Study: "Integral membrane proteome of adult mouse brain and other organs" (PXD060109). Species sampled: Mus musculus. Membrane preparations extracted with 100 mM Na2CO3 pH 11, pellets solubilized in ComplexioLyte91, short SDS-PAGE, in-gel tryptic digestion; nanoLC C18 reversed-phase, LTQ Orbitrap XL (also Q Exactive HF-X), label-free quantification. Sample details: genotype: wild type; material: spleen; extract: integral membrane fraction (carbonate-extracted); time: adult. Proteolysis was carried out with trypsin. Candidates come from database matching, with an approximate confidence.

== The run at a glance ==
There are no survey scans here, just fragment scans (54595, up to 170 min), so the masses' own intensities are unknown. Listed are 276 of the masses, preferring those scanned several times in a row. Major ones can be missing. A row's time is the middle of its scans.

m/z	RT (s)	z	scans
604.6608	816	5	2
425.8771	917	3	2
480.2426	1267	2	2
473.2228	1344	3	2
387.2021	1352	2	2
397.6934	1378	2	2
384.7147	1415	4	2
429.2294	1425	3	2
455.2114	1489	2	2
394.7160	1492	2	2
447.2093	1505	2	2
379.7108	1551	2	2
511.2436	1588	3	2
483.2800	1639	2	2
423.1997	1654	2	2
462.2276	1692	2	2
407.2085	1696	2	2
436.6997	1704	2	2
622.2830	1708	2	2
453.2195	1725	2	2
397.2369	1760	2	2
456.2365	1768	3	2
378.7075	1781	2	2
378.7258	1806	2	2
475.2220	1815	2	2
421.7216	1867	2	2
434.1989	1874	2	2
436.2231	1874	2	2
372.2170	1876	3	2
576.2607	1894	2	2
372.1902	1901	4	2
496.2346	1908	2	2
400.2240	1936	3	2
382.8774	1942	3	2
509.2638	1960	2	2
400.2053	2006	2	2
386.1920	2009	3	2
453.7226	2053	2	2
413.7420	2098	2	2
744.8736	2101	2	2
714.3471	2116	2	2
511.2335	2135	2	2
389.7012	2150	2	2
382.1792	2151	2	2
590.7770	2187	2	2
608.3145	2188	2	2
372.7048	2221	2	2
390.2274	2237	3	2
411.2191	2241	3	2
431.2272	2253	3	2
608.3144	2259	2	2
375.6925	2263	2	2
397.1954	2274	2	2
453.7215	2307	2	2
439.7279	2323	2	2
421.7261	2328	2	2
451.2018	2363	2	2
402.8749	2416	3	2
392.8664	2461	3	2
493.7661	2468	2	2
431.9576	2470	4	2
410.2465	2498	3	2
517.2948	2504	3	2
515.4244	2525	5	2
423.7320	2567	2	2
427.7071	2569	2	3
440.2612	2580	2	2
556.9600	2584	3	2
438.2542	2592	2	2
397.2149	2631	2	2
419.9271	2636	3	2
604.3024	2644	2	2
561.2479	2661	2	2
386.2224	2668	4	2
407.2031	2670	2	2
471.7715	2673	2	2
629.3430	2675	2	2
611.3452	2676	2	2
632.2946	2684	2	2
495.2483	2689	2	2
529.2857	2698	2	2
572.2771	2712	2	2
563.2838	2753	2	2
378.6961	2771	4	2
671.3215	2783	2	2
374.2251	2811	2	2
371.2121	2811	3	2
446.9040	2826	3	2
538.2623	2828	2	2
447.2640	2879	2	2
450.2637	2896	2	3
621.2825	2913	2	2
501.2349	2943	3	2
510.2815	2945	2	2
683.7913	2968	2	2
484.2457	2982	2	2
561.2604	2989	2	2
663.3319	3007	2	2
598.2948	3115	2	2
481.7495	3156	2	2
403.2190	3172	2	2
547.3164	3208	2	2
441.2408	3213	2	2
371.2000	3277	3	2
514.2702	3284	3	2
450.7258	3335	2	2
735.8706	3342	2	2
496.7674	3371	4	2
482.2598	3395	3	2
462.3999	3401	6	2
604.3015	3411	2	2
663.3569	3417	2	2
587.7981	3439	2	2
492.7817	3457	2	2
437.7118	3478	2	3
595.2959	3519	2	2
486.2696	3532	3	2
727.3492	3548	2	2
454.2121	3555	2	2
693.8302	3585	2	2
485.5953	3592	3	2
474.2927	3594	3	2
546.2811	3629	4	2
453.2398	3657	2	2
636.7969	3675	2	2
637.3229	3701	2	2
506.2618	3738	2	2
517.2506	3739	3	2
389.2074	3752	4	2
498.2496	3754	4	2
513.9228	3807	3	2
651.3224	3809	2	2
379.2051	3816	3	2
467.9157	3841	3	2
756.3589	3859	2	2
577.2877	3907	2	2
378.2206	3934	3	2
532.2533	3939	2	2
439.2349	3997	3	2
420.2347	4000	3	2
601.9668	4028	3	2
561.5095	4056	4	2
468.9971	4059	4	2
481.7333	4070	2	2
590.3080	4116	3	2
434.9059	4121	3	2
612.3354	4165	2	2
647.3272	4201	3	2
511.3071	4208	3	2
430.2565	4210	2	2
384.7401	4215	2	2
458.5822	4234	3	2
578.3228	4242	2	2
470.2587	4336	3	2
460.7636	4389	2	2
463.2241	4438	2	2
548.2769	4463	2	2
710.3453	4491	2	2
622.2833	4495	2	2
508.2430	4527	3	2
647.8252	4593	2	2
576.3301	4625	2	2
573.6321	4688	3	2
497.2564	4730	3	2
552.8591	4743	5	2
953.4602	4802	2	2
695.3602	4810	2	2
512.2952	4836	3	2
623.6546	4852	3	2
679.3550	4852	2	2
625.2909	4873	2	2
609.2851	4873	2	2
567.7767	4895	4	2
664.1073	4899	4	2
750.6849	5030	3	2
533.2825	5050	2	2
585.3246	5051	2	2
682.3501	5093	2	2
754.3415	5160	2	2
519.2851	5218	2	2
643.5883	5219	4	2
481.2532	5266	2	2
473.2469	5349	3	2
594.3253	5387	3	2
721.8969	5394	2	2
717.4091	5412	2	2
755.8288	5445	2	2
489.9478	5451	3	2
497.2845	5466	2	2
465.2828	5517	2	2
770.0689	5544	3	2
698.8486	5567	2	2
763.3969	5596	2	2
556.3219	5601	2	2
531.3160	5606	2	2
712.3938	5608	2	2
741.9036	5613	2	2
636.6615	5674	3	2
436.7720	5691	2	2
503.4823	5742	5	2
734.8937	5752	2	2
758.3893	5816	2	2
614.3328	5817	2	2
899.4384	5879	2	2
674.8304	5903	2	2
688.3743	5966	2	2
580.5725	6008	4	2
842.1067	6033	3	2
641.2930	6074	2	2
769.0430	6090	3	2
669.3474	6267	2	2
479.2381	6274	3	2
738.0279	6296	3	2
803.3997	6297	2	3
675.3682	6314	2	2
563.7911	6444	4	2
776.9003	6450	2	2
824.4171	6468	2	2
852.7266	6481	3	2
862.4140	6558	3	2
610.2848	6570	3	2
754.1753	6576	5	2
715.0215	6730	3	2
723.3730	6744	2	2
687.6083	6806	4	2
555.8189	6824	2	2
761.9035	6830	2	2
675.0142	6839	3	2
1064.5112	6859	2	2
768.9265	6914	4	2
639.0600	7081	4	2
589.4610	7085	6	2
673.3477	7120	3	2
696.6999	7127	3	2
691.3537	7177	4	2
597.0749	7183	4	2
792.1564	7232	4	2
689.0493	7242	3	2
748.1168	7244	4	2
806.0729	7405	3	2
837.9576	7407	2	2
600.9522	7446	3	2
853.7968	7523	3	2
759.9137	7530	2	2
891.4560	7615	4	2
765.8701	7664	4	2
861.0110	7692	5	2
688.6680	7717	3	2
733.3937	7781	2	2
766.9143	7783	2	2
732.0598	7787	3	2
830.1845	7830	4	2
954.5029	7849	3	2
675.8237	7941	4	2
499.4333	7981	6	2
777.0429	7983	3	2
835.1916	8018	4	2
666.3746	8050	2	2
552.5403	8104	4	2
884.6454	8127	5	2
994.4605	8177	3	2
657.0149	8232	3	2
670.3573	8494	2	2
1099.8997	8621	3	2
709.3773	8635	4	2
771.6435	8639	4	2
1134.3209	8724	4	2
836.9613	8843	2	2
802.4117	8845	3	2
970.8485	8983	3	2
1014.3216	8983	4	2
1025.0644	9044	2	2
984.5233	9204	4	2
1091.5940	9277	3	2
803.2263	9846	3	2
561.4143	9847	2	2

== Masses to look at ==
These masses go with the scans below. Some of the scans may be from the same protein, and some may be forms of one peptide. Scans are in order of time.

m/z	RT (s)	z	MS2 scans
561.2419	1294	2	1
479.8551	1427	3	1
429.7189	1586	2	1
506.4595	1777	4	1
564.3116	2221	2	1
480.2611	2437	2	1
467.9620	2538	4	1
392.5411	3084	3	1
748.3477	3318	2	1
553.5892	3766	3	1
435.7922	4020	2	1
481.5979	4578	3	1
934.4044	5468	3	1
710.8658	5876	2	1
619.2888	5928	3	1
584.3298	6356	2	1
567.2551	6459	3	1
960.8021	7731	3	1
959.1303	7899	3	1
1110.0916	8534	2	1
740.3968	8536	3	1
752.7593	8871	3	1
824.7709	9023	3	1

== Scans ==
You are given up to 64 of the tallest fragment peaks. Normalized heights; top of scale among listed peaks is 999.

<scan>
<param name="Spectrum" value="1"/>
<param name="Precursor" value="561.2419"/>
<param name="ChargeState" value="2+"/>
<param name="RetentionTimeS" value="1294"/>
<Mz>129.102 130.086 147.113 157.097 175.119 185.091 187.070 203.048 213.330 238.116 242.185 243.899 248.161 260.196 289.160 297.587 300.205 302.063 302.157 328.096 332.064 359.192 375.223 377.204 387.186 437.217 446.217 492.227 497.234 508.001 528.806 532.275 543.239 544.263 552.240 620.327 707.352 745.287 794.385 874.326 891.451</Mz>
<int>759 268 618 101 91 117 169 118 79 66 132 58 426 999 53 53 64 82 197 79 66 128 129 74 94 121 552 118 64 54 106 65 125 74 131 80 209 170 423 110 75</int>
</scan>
Top hit: C(pyrocam)SPSSKDETK
Match confidence: likely, 75%
Peak assignments: 129.102: y1-H2O+, 147.113: y1+, 446.217: y8++, 248.161: y2+, 794.385: y7+, 130.086: y1-NH3+, 707.352: y6+, 302.157: y5-NH3++, 745.287: b7+, 552.240: p-H2O++, 359.192: y3-H2O+, 437.217: y8-H2O++, 492.227: y4+, 203.048: a2+, 185.091: int SP, 874.326: b8+, 157.097: int SP-CO, 620.327: y5+, 328.096: b3+, 891.451: y8+, 377.204: y3+

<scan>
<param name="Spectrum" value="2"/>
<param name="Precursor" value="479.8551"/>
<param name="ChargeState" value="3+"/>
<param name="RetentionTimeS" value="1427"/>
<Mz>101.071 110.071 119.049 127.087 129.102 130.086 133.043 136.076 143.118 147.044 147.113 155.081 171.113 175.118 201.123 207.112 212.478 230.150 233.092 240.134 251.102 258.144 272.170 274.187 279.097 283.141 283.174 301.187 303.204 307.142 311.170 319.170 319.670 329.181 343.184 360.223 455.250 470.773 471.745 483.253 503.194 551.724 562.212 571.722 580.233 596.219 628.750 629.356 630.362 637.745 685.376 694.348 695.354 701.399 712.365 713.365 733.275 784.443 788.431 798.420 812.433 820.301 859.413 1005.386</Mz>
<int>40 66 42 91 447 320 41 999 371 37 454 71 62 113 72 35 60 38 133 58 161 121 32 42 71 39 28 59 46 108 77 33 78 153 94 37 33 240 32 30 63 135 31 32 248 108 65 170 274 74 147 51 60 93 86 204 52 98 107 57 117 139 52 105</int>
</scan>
Top hit: YDGPGQSHC(cam)EC(cam)K
Match confidence: confident, 99%
Peak assignments: 136.076: imm Y, 147.113: y1+, 129.102: y1-H2O+, 130.086: y1-NH3+, 580.233: y10++, 251.102: a2+, 820.301: y6+, 551.724: y9++, 307.142: y2+, 596.219: y4+, 1005.386: y8+, 127.087: int GP-CO, 637.745: y11++, 155.081: int GP, 279.097: b2+, 110.071: imm H, 628.750: y11-H2O++, 503.194: y8++, 733.275: y5+, 133.043: imm C(cam), 101.071: imm Q, 283.141: int PGQ, 571.722: y10-NH3++

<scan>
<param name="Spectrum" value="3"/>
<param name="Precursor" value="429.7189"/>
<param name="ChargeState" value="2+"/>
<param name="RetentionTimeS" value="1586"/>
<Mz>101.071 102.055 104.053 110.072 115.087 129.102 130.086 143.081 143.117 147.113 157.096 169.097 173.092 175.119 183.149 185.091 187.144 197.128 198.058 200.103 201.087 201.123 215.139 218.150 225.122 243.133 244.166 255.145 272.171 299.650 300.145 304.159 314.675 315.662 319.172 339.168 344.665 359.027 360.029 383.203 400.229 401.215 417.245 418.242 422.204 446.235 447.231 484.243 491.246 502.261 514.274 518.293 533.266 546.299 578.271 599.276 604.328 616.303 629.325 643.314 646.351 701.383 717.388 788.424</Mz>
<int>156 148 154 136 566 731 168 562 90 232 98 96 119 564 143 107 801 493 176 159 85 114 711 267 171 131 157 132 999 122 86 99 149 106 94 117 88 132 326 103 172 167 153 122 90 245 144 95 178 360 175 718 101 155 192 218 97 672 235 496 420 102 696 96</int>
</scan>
Top hit: ELNTEPR
Match confidence: confident, 99%
Peak assignments: 272.171: y2+, 215.139: a2+, 616.303: y5+, 175.119: y1+, 502.261: y4+, 599.276: y5-NH3+, 225.122: b2-H2O+, 401.215: y3+, 102.055: a1+, 255.145: y2-NH3+, 243.133: b2+, 299.650: y5-H2O++, 339.168: b3-H2O+, 383.203: y3-H2O+, 300.145: y5-NH3++

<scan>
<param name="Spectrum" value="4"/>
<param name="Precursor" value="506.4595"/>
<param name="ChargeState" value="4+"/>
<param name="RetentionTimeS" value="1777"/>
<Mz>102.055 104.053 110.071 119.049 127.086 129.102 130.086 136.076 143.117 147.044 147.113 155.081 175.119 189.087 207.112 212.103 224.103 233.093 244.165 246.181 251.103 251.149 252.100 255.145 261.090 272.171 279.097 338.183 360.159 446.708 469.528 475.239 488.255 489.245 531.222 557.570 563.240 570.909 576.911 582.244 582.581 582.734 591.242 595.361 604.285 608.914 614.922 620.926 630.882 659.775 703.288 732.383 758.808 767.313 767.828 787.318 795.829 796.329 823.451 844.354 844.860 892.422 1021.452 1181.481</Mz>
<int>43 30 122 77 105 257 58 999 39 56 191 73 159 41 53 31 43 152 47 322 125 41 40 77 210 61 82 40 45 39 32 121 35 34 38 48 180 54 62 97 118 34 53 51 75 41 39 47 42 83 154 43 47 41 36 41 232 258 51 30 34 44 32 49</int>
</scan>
Compared with scan 2, the neutral mass is about 585.27 Da heavier. The peaks in common include that scan's b2+. Moved by the same mass, divided by the ion's charge: scan 2's y1+ to 732.383 (y5+ here), y2+ to 892.422 (y6+ here), y4+ to 1181.481 (y8+ here), y8++ to 795.829 (y12++ here), y9++ to 844.354 (y13++ here).
Top hit: YDGPGQSHC(cam)EC(cam)KEHYR
Match confidence: confident, 99%
Peak assignments: 136.076: imm Y, 796.329: y12++ M+1, 795.829: y12++, 261.090: b2-H2O+, 563.240: y13+++, 175.119: y1+, 703.288: y10++, 251.103: a2+, 110.071: imm H, 475.239: y3+, 582.581: y14+++ M+1, 127.086: int GP-CO, 582.244: y14+++, 659.775: y9++, 279.097: b2+, 604.285: y4+, 155.081: int GP, 591.242: y8++, 1181.481: y8+, 758.808: y11-NH3++, 892.422: y6+, 102.055: imm E, 732.383: y5+, 767.313: y11++, 787.318: y12-NH3++, 338.183: y2+, 446.708: y6++, 844.860: y13++ M+1, 582.734: y8-NH3++, 1021.452: y7+, 212.103: int GPG, 844.354: y13++

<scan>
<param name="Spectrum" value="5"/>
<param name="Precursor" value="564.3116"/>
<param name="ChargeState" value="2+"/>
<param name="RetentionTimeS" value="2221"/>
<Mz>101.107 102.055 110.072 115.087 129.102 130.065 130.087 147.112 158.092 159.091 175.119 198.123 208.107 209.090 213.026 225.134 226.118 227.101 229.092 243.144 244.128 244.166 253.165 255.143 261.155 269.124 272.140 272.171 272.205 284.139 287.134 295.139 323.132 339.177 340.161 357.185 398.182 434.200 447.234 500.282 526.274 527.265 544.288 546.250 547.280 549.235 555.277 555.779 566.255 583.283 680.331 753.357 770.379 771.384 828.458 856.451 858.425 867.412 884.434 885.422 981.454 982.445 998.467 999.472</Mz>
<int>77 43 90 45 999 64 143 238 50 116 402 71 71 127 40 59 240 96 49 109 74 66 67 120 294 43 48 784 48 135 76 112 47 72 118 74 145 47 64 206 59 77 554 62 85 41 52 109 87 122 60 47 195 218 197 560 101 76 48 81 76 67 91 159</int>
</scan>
Top hit: LRELNTEPR
Match confidence: probable, 90%
Peak assignments: 272.171: y2+, 856.451: b7+, 175.119: y1+, 828.458: a7+, 255.143: y2-NH3+, 858.425: y7+, 253.165: b2-NH3+, 158.092: y1-NH3+, 102.055: imm E
Likely co-fragmented peptide: KNNPEPWNK/2 at m/z 563.79, with 147.112: y1+, 243.144: b2+, 261.155: y2+, 447.234: y3+, 544.288: y4+, 583.283: b5+, 770.379: y6+, 998.467: y8+

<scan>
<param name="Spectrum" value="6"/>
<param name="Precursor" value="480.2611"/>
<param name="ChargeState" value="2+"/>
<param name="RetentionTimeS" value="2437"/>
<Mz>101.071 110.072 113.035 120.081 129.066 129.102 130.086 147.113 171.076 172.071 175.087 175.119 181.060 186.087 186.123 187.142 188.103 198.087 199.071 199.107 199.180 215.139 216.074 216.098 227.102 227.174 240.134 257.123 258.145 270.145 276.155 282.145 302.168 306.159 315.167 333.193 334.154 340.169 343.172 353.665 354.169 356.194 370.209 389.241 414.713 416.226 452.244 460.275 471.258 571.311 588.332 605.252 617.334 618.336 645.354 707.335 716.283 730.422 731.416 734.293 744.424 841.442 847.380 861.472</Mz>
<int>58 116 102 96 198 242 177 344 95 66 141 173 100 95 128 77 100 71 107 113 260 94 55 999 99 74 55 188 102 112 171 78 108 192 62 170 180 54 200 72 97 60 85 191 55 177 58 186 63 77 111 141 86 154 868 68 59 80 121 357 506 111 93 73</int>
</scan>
Top hit: TNVGQALEK
Match confidence: confident, 99%
Peak assignments: 216.098: b2+, 645.354: y6+, 744.424: y7+, 147.113: y1+, 129.102: y1-H2O+, 389.241: y3+, 257.123: int GQA, 460.275: y4+, 130.086: y1-NH3+, 276.155: y2+, 588.332: y5+, 841.442: y8-NH3+, 199.071: b2-NH3+, 258.145: y2-H2O+, 188.103: a2+, 186.087: int GQ, 370.209: int GQAL, 571.311: y5-NH3+, 198.087: b2-H2O+, 471.258: p-H2O++, 315.167: b3+, 356.194: int VGQA, 101.071: imm Q

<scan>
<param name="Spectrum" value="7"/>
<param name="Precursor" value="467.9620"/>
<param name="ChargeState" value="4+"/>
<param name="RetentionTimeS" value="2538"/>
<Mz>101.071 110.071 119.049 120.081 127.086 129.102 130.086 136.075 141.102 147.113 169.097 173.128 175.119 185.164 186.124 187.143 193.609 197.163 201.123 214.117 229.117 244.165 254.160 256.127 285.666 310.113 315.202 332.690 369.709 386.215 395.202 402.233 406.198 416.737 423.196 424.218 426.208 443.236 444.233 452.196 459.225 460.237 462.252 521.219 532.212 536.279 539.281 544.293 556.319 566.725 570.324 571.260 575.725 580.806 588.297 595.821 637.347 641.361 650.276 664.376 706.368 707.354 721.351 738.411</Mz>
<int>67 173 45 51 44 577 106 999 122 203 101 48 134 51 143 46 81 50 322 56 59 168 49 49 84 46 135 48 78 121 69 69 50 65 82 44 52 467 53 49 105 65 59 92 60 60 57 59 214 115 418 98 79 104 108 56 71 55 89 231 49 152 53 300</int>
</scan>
Top hit: NVC(cam)HPHASC(cam)SYLGPNR
Match confidence: confident, 99%
Peak assignments: 136.075: imm Y, 443.236: y4+, 556.319: y5+, 110.071: imm H, 186.124: a2+, 175.119: y1+, 386.215: y3+, 566.725: b10-H2O++, 193.609: y3++, 575.725: b10++, 395.202: y7-NH3++, 532.212: b9++, 214.117: b2+, 426.208: y4-NH3+, 452.196: b8++
Likely co-fragmented peptide: KLLDGHPAPASPAK/3 at m/z 467.93, with 147.113: y1+, 315.202: y3+, 402.233: y4+, 570.324: y6+, 641.361: y7+, 664.376: b6+, 738.411: y8+

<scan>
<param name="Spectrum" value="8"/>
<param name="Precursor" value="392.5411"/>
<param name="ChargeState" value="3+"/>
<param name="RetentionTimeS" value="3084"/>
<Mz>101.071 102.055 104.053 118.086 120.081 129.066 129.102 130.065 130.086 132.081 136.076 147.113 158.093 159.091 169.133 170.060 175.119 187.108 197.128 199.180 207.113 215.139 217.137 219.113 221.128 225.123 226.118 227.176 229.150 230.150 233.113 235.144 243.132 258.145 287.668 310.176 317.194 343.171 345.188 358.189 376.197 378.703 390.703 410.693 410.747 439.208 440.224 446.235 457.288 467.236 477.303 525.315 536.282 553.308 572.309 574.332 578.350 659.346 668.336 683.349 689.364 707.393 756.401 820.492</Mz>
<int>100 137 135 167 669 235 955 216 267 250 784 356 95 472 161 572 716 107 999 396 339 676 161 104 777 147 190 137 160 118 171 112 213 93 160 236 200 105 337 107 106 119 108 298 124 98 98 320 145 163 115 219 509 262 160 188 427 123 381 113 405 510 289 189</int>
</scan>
Top hit: ELLMDKEAAR
Match confidence: confident, 99%
Peak assignments: 175.119: y1+, 215.139: a2+, 689.364: y6+, 345.188: y6++, 446.235: y4+, 243.132: b2+, 317.194: y3+, 574.332: y5+, 287.668: y5++, 225.123: b2-H2O+, 102.055: a1+, 104.053: imm M, 158.093: y1-NH3+

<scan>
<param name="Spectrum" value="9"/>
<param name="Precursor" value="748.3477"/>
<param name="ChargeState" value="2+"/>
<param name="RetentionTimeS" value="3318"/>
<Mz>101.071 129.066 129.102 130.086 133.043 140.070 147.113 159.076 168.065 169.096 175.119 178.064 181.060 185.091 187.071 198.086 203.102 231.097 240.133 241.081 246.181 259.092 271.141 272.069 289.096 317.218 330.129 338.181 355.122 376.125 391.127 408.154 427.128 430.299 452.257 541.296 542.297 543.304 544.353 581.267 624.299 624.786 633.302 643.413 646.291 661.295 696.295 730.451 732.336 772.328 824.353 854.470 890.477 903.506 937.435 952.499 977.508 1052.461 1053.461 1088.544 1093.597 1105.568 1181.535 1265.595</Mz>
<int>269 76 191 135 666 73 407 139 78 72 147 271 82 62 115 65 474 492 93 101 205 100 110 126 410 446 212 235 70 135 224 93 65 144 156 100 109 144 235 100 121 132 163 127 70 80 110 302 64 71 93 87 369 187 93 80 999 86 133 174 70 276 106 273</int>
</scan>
Top hit: TEC(cam)QSC(cam)SVNIAVK
Match confidence: confident, 99%
Peak assignments: 977.508: y9+, 133.043: imm C(cam), 231.097: b2+, 203.102: a2+, 317.218: y3+, 289.096: int C(cam)Q, 147.113: y1+, 890.477: y8+, 730.451: y7+, 1105.568: y10+, 1265.595: y11+, 101.071: imm Q, 391.127: b3+, 246.181: y2+, 129.102: y1-H2O+, 1088.544: y10-NH3+, 633.302: y11++, 430.299: y4+, 130.086: y1-NH3+, 624.786: y11-NH3++, 643.413: y6+, 624.299: y11-H2O++

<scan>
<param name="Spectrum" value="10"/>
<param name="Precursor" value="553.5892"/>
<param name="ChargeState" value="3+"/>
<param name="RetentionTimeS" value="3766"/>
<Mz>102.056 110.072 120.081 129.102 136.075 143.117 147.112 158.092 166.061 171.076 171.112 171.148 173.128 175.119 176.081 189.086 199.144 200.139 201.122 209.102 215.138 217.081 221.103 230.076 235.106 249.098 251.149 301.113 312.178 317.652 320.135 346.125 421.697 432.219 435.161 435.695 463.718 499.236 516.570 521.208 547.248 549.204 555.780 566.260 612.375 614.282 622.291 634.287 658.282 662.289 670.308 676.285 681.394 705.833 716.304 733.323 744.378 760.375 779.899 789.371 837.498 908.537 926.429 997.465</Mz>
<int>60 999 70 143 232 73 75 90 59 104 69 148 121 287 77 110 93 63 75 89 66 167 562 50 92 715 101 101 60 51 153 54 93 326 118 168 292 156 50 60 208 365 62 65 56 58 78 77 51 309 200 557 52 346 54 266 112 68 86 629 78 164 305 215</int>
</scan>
Top hit: (pyro)-QHADNIAHLEDAGER
Match confidence: confident, 99%
Peak assignments: 110.072: imm H, 249.098: b2+, 789.371: y7+, 221.103: a2+, 676.285: y6+, 549.204: b5+, 705.833: y13++, 432.219: y4+, 662.289: b6+, 926.429: y8+, 463.718: y8++, 175.119: y1+, 733.323: b7+, 997.465: y9+, 547.248: y5+, 670.308: y12++, 435.695: b8++, 499.236: y9++, 320.135: b3+, 435.161: b4+, 251.149: int HL, 301.113: int ADN, 158.092: y1-NH3+, 209.102: int HA, 555.780: y10++, 102.056: imm E, 521.208: a5+, 716.304: b7-NH3+, 658.282: y6-H2O+, 230.076: int DN

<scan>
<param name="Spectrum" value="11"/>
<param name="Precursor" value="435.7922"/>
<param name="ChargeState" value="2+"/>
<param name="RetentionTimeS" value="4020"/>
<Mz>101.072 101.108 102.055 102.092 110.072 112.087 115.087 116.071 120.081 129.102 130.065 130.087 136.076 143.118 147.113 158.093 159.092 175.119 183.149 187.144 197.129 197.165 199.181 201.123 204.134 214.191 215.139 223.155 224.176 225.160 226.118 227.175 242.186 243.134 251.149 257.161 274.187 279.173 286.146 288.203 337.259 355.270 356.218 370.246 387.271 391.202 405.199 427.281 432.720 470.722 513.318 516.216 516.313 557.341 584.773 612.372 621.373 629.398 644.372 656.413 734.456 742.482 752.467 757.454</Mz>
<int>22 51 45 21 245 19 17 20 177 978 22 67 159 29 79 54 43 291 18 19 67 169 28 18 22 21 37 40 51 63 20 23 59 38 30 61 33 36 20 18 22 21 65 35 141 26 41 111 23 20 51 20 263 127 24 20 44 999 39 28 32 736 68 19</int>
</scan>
Top hit: KLLELVR
Match confidence: confident, 99%
Peak assignments: 629.398: y5+, 742.482: y6+, 175.119: y1+, 516.313: y4+, 387.271: y3+, 427.281: p-NH3++, 356.218: int LLE, 225.160: b2-NH3+, 257.161: y2-NH3+, 242.186: b2+, 158.093: y1-NH3+, 101.108: a1+, 224.176: b2-H2O+, 102.055: imm E, 243.134: int LE, 215.139: int LE-CO, 370.246: y3-NH3+, 274.187: y2+, 199.181: int LL-CO, 227.175: int LL, 337.259: b3-H2O+, 355.270: b3+, 214.191: a2+, 612.372: y5-NH3+, 112.087: imm R-NH3

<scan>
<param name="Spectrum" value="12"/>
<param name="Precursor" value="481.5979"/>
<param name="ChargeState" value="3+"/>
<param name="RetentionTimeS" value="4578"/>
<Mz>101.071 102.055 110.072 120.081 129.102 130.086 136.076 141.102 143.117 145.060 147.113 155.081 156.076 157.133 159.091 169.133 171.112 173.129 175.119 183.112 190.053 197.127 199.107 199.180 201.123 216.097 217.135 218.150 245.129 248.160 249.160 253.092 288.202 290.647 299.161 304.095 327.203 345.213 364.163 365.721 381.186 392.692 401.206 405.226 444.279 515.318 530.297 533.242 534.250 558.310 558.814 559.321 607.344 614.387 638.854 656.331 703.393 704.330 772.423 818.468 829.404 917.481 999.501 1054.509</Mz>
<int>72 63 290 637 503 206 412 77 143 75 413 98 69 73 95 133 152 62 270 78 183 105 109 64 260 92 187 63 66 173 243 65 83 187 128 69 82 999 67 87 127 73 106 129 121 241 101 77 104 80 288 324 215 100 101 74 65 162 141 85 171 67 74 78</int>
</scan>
Top hit: KDHPFGFVAVPTK
Match confidence: confident, 99%
Peak assignments: 345.213: y3+, 120.081: imm F, 129.102: y1-H2O+, 147.113: y1+, 110.072: imm H, 249.160: y5-H2O++, 515.318: y5+, 130.086: y1-NH3+, 248.160: y2+, 829.404: b7+, 381.186: b3+, 444.279: y4+, 614.387: y6+, 818.468: y8+, 327.203: y3-H2O+, 999.501: b9+, 364.163: b3-NH3+

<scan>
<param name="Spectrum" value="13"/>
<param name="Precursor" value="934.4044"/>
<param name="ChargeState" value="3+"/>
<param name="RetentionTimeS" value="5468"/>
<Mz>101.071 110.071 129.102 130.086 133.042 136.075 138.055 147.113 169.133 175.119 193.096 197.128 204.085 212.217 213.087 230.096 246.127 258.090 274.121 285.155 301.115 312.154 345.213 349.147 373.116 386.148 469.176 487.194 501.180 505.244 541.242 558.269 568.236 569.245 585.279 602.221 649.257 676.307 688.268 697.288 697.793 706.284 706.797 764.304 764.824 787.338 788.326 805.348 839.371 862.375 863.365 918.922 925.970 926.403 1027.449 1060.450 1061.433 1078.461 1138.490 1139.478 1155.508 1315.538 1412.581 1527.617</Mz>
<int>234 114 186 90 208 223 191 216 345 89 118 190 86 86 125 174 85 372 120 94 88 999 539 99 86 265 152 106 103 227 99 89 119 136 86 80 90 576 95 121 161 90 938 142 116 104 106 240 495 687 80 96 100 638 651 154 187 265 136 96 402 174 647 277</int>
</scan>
Top hit: GYQGDGQVC(cam)LPVDPC(cam)QTSYGNC(cam)PTK
Match confidence: confident, 99%
Peak assignments: 312.154: int PVD, 706.797: y12++, 862.375: y15++, 1027.449: y9+, 1412.581: y12+, 926.403: y8+, 676.307: y6+, 345.213: y3+, 839.371: y7+, 1155.508: y10+, 258.090: int PC(cam), 169.133: int PV-CO, 1527.617: y13+, 386.148: int PC(cam)Q, 1078.461: b10+, 805.348: b8+, 101.071: imm Q, 505.244: y4+, 136.075: imm Y, 147.113: y1+, 133.042: imm C(cam), 197.128: int PV, 1061.433: b10-NH3+, 129.102: y1-H2O+, 230.096: int PC(cam)-CO, 1315.538: y11+, 697.793: y12-H2O++, 1060.450: b10-H2O+, 1138.490: y10-NH3+, 213.087: int DP, 274.121: int C(cam)L, 193.096: a2+, 788.326: b8-NH3+, 487.194: int PC(cam)QT, 787.338: b8-H2O+, 349.147: b3+, 918.922: y16++, 688.268: b7-H2O+, 285.155: int GQV, 130.086: y1-NH3+, 706.284: b7+, 301.115: int QGD, 373.116: int DPC(cam), 246.127: int C(cam)L-CO

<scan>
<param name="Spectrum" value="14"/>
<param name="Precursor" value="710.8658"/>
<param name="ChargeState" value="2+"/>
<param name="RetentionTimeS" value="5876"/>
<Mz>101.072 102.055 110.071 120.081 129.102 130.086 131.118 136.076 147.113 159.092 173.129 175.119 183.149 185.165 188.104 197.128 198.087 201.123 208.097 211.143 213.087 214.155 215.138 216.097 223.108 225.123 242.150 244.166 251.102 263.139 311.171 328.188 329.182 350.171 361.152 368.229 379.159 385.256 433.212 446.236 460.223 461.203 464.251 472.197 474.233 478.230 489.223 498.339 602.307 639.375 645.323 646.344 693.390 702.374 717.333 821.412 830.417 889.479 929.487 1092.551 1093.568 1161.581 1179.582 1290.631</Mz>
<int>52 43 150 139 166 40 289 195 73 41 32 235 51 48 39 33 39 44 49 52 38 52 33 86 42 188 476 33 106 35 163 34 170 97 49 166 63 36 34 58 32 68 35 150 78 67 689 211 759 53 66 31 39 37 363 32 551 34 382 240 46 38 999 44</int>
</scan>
Top hit: IQSYVLDIPGC(cam)R
Match confidence: confident, 99%
Peak assignments: 1179.582: y10+, 602.307: y5+, 489.223: y4+, 830.417: y7+, 242.150: b2+, 929.487: y8+, 717.333: y6+, 1092.551: y9+, 175.119: y1+, 136.076: imm Y, 225.123: b2-NH3+, 329.182: b3+, 311.171: b3-H2O+, 472.197: y4-NH3+, 251.102: int SY, 350.171: int SYV, 216.097: int QS, 474.233: b4-H2O+, 478.230: int QSYV, 645.323: y11-H2O++, 379.159: int QSY, 211.143: int IP, 101.072: imm Q, 214.155: a2+, 183.149: int IP-CO, 361.152: int QSY-H2O, 223.108: int SY-CO, 198.087: int QS-H2O, 188.104: int QS-CO, 1161.581: y10-H2O+, 263.139: int YV, 328.188: int VLD

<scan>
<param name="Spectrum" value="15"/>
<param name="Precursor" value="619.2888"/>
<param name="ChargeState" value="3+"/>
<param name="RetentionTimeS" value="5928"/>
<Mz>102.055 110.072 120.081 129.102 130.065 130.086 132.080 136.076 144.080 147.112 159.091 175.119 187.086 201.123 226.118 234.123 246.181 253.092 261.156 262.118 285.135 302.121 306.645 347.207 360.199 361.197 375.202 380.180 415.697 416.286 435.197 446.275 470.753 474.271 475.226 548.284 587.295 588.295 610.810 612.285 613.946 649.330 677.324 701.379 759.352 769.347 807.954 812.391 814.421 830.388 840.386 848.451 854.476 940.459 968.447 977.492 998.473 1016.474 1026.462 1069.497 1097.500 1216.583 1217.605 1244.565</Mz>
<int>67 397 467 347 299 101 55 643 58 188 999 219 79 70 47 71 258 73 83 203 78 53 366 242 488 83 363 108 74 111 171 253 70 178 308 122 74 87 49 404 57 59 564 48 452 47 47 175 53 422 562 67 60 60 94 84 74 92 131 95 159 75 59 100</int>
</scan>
Top hit: RYDLEYWAFHDGQR
Match confidence: confident, 99%
Peak assignments: 159.091: imm W, 136.076: imm Y, 677.324: b5+, 840.386: b6+, 360.199: y3+, 120.081: imm F, 759.352: y6+, 830.388: y7+, 612.285: y5+, 110.072: imm H, 306.645: y5++, 475.226: y4+, 175.119: y1+, 812.391: a6+, 435.197: b3+, 1097.500: b8+, 1026.462: b7+, 548.284: b4+, 380.180: y6++, 1244.565: b9+, 1016.474: y8+, 285.135: int FH, 1216.583: a9+, 998.473: a7+, 415.697: y7++, 253.092: int HD, 102.055: imm E, 649.330: a5+

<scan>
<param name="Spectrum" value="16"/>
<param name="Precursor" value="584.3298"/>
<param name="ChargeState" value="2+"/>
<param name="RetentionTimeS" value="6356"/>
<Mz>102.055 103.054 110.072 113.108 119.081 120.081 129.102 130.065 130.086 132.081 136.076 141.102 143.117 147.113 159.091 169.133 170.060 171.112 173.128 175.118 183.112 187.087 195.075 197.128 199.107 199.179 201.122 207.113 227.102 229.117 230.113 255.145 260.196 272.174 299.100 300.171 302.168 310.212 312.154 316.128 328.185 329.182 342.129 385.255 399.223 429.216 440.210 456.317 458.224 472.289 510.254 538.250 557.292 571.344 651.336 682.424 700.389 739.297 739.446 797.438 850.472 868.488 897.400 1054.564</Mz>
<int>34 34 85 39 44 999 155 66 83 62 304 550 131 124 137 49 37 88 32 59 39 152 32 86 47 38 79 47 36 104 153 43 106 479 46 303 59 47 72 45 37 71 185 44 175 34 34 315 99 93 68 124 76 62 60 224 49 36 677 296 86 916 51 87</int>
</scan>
Top hit: LWEGPISIPR
Match confidence: confident, 99%
Peak assignments: 868.488: y8+, 739.446: y7+, 272.174: y2+, 300.171: b2+, 682.424: y6+, 159.091: imm W, 472.289: y4+, 1054.564: y9+, 850.472: y8-H2O+, 175.118: y1+, 385.255: y3+, 255.145: y2-NH3+, 102.055: imm E, 429.216: b3+

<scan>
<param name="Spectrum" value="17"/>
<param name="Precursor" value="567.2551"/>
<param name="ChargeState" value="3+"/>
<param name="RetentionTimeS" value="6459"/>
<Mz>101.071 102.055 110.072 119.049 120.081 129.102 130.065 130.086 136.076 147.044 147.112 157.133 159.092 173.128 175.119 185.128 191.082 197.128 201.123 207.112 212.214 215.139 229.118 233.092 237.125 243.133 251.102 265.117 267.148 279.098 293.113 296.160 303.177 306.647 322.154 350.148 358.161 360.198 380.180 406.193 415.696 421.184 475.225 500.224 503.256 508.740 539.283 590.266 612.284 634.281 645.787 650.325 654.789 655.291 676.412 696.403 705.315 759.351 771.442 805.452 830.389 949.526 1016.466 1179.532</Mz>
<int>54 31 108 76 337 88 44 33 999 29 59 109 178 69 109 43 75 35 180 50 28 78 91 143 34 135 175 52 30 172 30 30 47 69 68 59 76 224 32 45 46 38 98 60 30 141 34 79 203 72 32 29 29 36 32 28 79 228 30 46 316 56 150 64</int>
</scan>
Relative to scan 15, the neutral mass is about 156.10 Da lighter. Recurring here: that scan's y4+, y5+, y5++, y6+, y6++, y7+, y7++ and y8+. Moved by the same mass: that scan's b3+ to 279.098 (b2+ here).
Top hit: YDLEYWAFHDGQR
Match confidence: confident, 99%
Peak assignments: 136.076: imm Y, 120.081: imm F, 830.389: y7+, 759.351: y6+, 360.198: y3+, 612.284: y5+, 201.123: int DL-CO, 159.092: imm W, 251.102: a2+, 279.098: b2+, 1016.466: y8+, 508.740: y8++, 243.133: int LE, 175.119: y1+, 110.072: imm H, 475.225: y4+, 229.118: int DL, 590.266: y9++, 215.139: int LE-CO, 358.161: int DLE, 306.647: y5++, 322.154: int YW-CO, 1179.532: y9+, 500.224: y8-NH3++, 350.148: int YW, 101.071: imm Q, 265.117: int EY-CO, 303.177: y2+, 415.696: y7++, 421.184: int YWA, 655.291: y10++ M+1, 380.180: y6++, 645.787: y10-H2O++, 102.055: imm E, 293.113: int EY, 654.789: y10++

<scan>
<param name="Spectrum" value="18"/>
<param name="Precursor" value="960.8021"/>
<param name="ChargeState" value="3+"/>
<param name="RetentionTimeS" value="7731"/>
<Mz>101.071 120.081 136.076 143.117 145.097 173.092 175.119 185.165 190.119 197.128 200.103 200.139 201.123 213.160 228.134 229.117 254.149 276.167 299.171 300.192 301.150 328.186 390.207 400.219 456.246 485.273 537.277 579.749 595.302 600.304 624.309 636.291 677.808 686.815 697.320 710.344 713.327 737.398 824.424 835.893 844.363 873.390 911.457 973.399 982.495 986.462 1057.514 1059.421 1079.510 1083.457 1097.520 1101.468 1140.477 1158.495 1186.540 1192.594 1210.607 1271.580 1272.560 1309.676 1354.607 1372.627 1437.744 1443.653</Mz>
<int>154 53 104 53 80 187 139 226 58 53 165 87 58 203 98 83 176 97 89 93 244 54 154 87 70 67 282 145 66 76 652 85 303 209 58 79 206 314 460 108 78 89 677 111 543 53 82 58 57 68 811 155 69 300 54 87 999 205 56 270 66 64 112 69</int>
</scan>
Top hit: VLSGQDDEEQGLTAQVLDASSLSFNTR
Match confidence: confident, 99%
Peak assignments: 1210.607: y11+, 1097.520: y10+, 911.457: y8+, 624.309: y5+, 982.495: y9+, 824.424: y7+, 737.398: y6+, 1158.495: b11+, 537.277: y4+, 1309.676: y12+, 301.150: int TAQ, 185.165: a2+, 1271.580: b12+, 213.160: b2+, 173.092: int TA, 200.103: int AQ, 1101.468: b10+, 101.071: imm Q, 390.207: y3+, 175.119: y1+, 1437.744: y13+, 973.399: b9+, 228.134: int QV, 276.167: y2+, 300.192: b3+, 299.171: int QGL, 1192.594: y11-H2O+, 200.139: int QV-CO, 400.219: int QGLT, 229.117: int LD, 145.097: int TA-CO, 844.363: b8+, 600.304: b6+, 456.246: int QVLD, 1443.653: b14+, 1140.477: b11-H2O+, 1083.457: b10-H2O+, 485.273: b5+, 1354.607: b13-H2O+, 1372.627: b13+, 697.320: b7-H2O+, 201.123: int LS, 1079.510: y10-H2O+, 328.186: int VLD, 120.081: imm F

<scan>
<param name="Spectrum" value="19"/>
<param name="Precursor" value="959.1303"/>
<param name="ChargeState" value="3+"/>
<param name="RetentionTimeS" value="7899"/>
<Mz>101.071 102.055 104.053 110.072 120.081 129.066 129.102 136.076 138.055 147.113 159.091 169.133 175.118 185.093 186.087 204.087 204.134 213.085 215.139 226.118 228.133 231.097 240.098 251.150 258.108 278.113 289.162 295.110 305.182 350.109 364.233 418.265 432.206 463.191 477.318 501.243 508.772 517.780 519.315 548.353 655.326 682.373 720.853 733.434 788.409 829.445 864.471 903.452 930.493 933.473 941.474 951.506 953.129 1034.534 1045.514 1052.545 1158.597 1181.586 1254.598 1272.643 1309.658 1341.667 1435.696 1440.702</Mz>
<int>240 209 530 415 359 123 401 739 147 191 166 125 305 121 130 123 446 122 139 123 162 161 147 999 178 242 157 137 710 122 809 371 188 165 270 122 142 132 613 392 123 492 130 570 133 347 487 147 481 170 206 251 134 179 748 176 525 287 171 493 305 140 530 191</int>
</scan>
Top hit: LHIIAGQMSTEQMYNLDTFYTLTGK
Match confidence: probable, 90%
Peak assignments: 251.150: b2+, 364.233: b3+, 1045.514: y9+, 136.076: imm Y, 305.182: y3+, 519.315: y5+, 733.434: b7+, 104.053: imm M, 1435.696: y12+, 1158.597: y10+, 1272.643: y11+, 682.373: y6+, 864.471: b8+, 930.493: y8+, 204.134: y2+, 110.072: imm H, 129.102: y1-H2O+, 548.353: b5+, 418.265: y4+, 120.081: imm F, 829.445: y7+, 1309.658: b12+, 1181.586: b11+, 477.318: b4+, 951.506: b9+, 278.113: int YN, 101.071: imm Q, 102.055: imm E, 147.113: y1+, 1440.702: b13+, 1034.534: b10-H2O+, 258.108: int EQ, 1052.545: b10+, 228.133: int NL, 231.097: int TE, 240.098: int EQ-H2O, 215.139: int TL, 295.110: int MY, 953.129: p-H2O+++, 517.780: b10-H2O++, 186.087: int GQ, 720.853: b13++, 655.326: b12++, 129.066: int AG, 213.085: int TE-H2O

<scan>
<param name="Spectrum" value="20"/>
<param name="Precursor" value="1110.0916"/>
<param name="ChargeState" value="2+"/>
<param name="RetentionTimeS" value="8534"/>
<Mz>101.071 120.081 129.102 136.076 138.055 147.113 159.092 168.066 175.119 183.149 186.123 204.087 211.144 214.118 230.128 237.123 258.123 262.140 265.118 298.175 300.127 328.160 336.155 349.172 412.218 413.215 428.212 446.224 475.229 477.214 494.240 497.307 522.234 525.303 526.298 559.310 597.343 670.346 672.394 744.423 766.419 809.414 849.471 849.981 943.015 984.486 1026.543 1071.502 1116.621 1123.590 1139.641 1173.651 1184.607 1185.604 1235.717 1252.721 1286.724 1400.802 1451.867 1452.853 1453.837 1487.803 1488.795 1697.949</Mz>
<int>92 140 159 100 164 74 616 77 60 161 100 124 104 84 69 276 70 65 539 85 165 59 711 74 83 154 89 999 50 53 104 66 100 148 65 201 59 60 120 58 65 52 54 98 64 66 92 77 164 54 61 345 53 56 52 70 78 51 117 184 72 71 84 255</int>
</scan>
Top hit: TYAWPLSNLGPFTVLLPSDK
Match confidence: confident, 99%
Peak assignments: 446.224: y4+, 336.155: b3+, 159.092: imm W, 265.118: b2+, 1173.651: y11+, 237.123: a2+, 1697.949: y16+, 559.310: y5+, 1116.621: y10+, 183.149: int PL-CO, 129.102: y1-H2O+, 525.303: int PLSNL, 120.081: imm F, 672.394: y6+, 211.144: int PL, 494.240: a4+, 522.234: b4+, 136.076: imm Y, 428.212: y4-H2O+, 298.175: int PLS, 1488.795: y14+ M+1, 412.218: int PLSN, 1286.724: y12+, 349.172: y3+, 147.113: y1+, 1487.803: y14+, 258.123: int AW, 230.128: int AW-CO, 262.140: y2+, 849.471: y16++

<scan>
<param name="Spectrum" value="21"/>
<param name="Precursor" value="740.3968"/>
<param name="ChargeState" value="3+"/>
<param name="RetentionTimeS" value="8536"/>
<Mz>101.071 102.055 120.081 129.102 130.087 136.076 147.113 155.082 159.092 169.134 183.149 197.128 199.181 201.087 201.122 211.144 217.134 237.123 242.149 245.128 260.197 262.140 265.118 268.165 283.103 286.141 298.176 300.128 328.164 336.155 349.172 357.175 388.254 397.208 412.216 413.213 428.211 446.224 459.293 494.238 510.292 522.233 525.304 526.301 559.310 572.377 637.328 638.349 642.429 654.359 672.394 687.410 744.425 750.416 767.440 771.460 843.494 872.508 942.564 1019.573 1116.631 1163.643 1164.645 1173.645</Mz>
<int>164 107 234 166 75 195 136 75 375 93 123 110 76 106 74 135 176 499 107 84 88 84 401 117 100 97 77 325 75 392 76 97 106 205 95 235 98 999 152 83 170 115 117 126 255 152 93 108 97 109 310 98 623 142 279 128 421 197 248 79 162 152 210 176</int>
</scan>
Same neutral mass as scan 20, in a different charge state and at about the same time. Recurring here: scan 20's y1+, y2+, y3+, y4+, y5+, y6+, y10+ and y11+.
Top hit: TYAWPLSNLGPFTVLLPSDK
Match confidence: confident, 99%
Peak assignments: 446.224: y4+, 237.123: a2+, 265.118: b2+, 336.155: b3+, 159.092: imm W, 672.394: y6+, 559.310: y5+, 120.081: imm F, 872.508: y8+, 136.076: imm Y, 217.134: int PF-CO, 1173.645: y11+, 510.292: y9++, 129.102: y1-H2O+, 1116.631: y10+, 147.113: y1+, 211.144: int PL, 771.460: y7+, 183.149: int PL-CO, 268.165: int LGP, 525.304: int PLSNL, 522.233: b4+, 428.211: y4-H2O+, 412.216: int PLSN, 245.128: int PF, 262.140: y2+, 494.238: a4+, 1019.573: y9+, 298.176: int PLS, 349.172: y3+, 155.082: int GP, 130.087: y1-NH3+, 201.122: int LS
Likely co-fragmented peptide: NGQLIQLPVAEIVVGDIAQIK/3 at m/z 740.10, with 260.197: y2+, 300.128: b3+, 388.254: y3+, 413.213: b4+, 459.293: y4+, 526.301: b5+, 572.377: y5+, 654.359: b6+, 744.425: y7+, 767.440: b7+, 843.494: y8+, 942.564: y9+, 1163.643: b11+

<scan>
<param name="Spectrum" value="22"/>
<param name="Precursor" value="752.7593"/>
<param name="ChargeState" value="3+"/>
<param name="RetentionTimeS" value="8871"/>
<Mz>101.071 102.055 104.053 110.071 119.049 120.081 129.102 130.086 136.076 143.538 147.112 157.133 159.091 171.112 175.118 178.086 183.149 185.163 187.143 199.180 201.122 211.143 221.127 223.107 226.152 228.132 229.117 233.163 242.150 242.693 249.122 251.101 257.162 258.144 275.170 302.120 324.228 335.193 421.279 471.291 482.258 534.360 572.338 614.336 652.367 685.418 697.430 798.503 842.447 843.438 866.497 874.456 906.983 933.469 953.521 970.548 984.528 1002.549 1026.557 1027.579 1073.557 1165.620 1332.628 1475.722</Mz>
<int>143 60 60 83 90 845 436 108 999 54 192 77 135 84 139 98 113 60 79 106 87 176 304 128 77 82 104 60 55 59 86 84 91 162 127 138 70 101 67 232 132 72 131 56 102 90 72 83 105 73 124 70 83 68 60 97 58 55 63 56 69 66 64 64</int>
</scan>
Top hit: LLQQMIDIALDGFLLTPVQK
Match confidence: possible, 45%
Also possible: LLQQMIDIAIDGFLLTPVQK (possible, 45%)
Peak assignments under the best match: 120.081: imm F, 129.102: y1-H2O+, 471.291: y4+, 147.112: y1+, 258.144: y2-NH3+, 101.071: imm Q, 572.338: y5+, 275.170: y2+, 130.086: y1-NH3+, 199.180: a2+, 842.447: b7+, 257.162: y2-H2O+, 685.418: y6+, 798.503: y7+, 1026.557: b9+, 104.053: imm M, 614.336: b5+

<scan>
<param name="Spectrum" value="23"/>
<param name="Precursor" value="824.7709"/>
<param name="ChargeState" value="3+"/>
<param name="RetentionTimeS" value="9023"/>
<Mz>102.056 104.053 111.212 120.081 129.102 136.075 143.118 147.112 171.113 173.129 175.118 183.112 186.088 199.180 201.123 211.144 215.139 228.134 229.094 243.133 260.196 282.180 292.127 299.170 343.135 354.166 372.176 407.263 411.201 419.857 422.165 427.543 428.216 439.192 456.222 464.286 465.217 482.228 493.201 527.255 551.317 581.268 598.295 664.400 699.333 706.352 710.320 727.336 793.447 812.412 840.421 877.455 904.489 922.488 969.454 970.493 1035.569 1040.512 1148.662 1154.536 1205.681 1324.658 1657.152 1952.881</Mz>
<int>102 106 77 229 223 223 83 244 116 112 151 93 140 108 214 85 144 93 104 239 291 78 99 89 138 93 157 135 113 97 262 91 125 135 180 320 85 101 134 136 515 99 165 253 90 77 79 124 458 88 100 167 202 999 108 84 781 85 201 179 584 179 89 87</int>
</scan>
Top hit: GGNNLAAELEANLGLIEEISGFLK
Match confidence: confident, 99%
Peak assignments: 922.488: y8+, 1035.569: y9+, 1205.681: y11+, 551.317: y5+, 793.447: y7+, 464.286: y4+, 260.196: y2+, 664.400: y6+, 147.112: y1+, 243.133: int EL, 120.081: imm F, 129.102: y1-H2O+, 201.123: int IS, 904.489: y8-H2O+, 1148.662: y10+, 456.222: b5+, 1154.536: b12+, 1324.658: b14+, 598.295: b7+, 372.176: int ELE, 215.139: int EL-CO, 186.088: int AN, 343.135: b4+, 527.255: b6+, 407.263: y3+, 439.192: b5-NH3+, 428.216: int LEAN, 727.336: b8+, 171.113: int LG, 173.129: int IS-CO, 969.454: b10+, 229.094: b3+, 102.056: imm E, 840.421: b9+, 581.268: b7-NH3+, 292.127: int SGF, 183.112: int IS-H2O, 354.166: int ELE-H2O, 228.134: int NL, 299.170: int NLA, 1040.512: b11+, 143.118: int LG-CO, 710.320: b8-NH3+

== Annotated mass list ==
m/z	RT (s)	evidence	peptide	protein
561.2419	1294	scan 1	C(pyrocam)SPSSKDETK (uncertain)	Stab2, if the peptide is right
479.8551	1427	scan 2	YDGPGQSHC(cam)EC(cam)K	Stab2
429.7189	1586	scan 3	ELNTEPR	Stab2
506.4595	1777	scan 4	YDGPGQSHC(cam)EC(cam)KEHYR	Stab2
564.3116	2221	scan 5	LRELNTEPR	Stab2
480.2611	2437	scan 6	TNVGQALEK	Stab2
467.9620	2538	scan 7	NVC(cam)HPHASC(cam)SYLGPNR	Stab2
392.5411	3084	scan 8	ELLMDKEAAR	Stab2
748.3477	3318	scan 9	TEC(cam)QSC(cam)SVNIAVK	Stab2
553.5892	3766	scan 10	(pyro)-QHADNIAHLEDAGER	Trim14
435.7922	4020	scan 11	KLLELVR	Stab2
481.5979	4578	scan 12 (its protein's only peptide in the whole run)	KDHPFGFVAVPTK	Ube2i (rests on one peptide)
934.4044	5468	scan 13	GYQGDGQVC(cam)LPVDPC(cam)QTSYGNC(cam)PTK	Stab2
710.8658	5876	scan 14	IQSYVLDIPGC(cam)R	Stab2
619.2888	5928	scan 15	RYDLEYWAFHDGQR	Trim14
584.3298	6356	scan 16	LWEGPISIPR	Trim14
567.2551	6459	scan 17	YDLEYWAFHDGQR	Trim14
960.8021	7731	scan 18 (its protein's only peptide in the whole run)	VLSGQDDEEQGLTAQVLDASSLSFNTR	Sft2d1 (rests on one peptide)
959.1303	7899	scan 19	LHIIAGQMSTEQMYNLDTFYTLTGK	Stab2
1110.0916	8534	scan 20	TYAWPLSNLGPFTVLLPSDK	Stab2
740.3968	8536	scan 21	TYAWPLSNLGPFTVLLPSDK	Stab2
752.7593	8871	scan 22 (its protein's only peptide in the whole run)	LLQQMIDIALDGFLLTPVQK (I or L uncertain)	Spata13 (or a close relative) (rests on one peptide)
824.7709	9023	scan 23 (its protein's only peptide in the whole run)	GGNNLAAELEANLGLIEEISGFLK	Insr (rests on one peptide)

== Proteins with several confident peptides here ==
- Scans 2, 3, 4, 5, 6, 7, 8, 9, 11, 13, 14, 19, 20 and 21: 13 peptides of Stabilin-2 (Stab2, Q8R4U0). These scans cover residues 49-61, 85-96, 252-267, 275-299, 305-320, 377-385, 402-421, 430-439, 444-468, 545-553 and 589-595 of its 2559 residues. Scan 1 may belong here too.
- Scans 10, 15, 16 and 17: 4 peptides of Tripartite motif-containing protein 14 (Trim14, Q8BVW3). These scans cover residues 83-97, 364-377 and 429-438 of its 440 residues.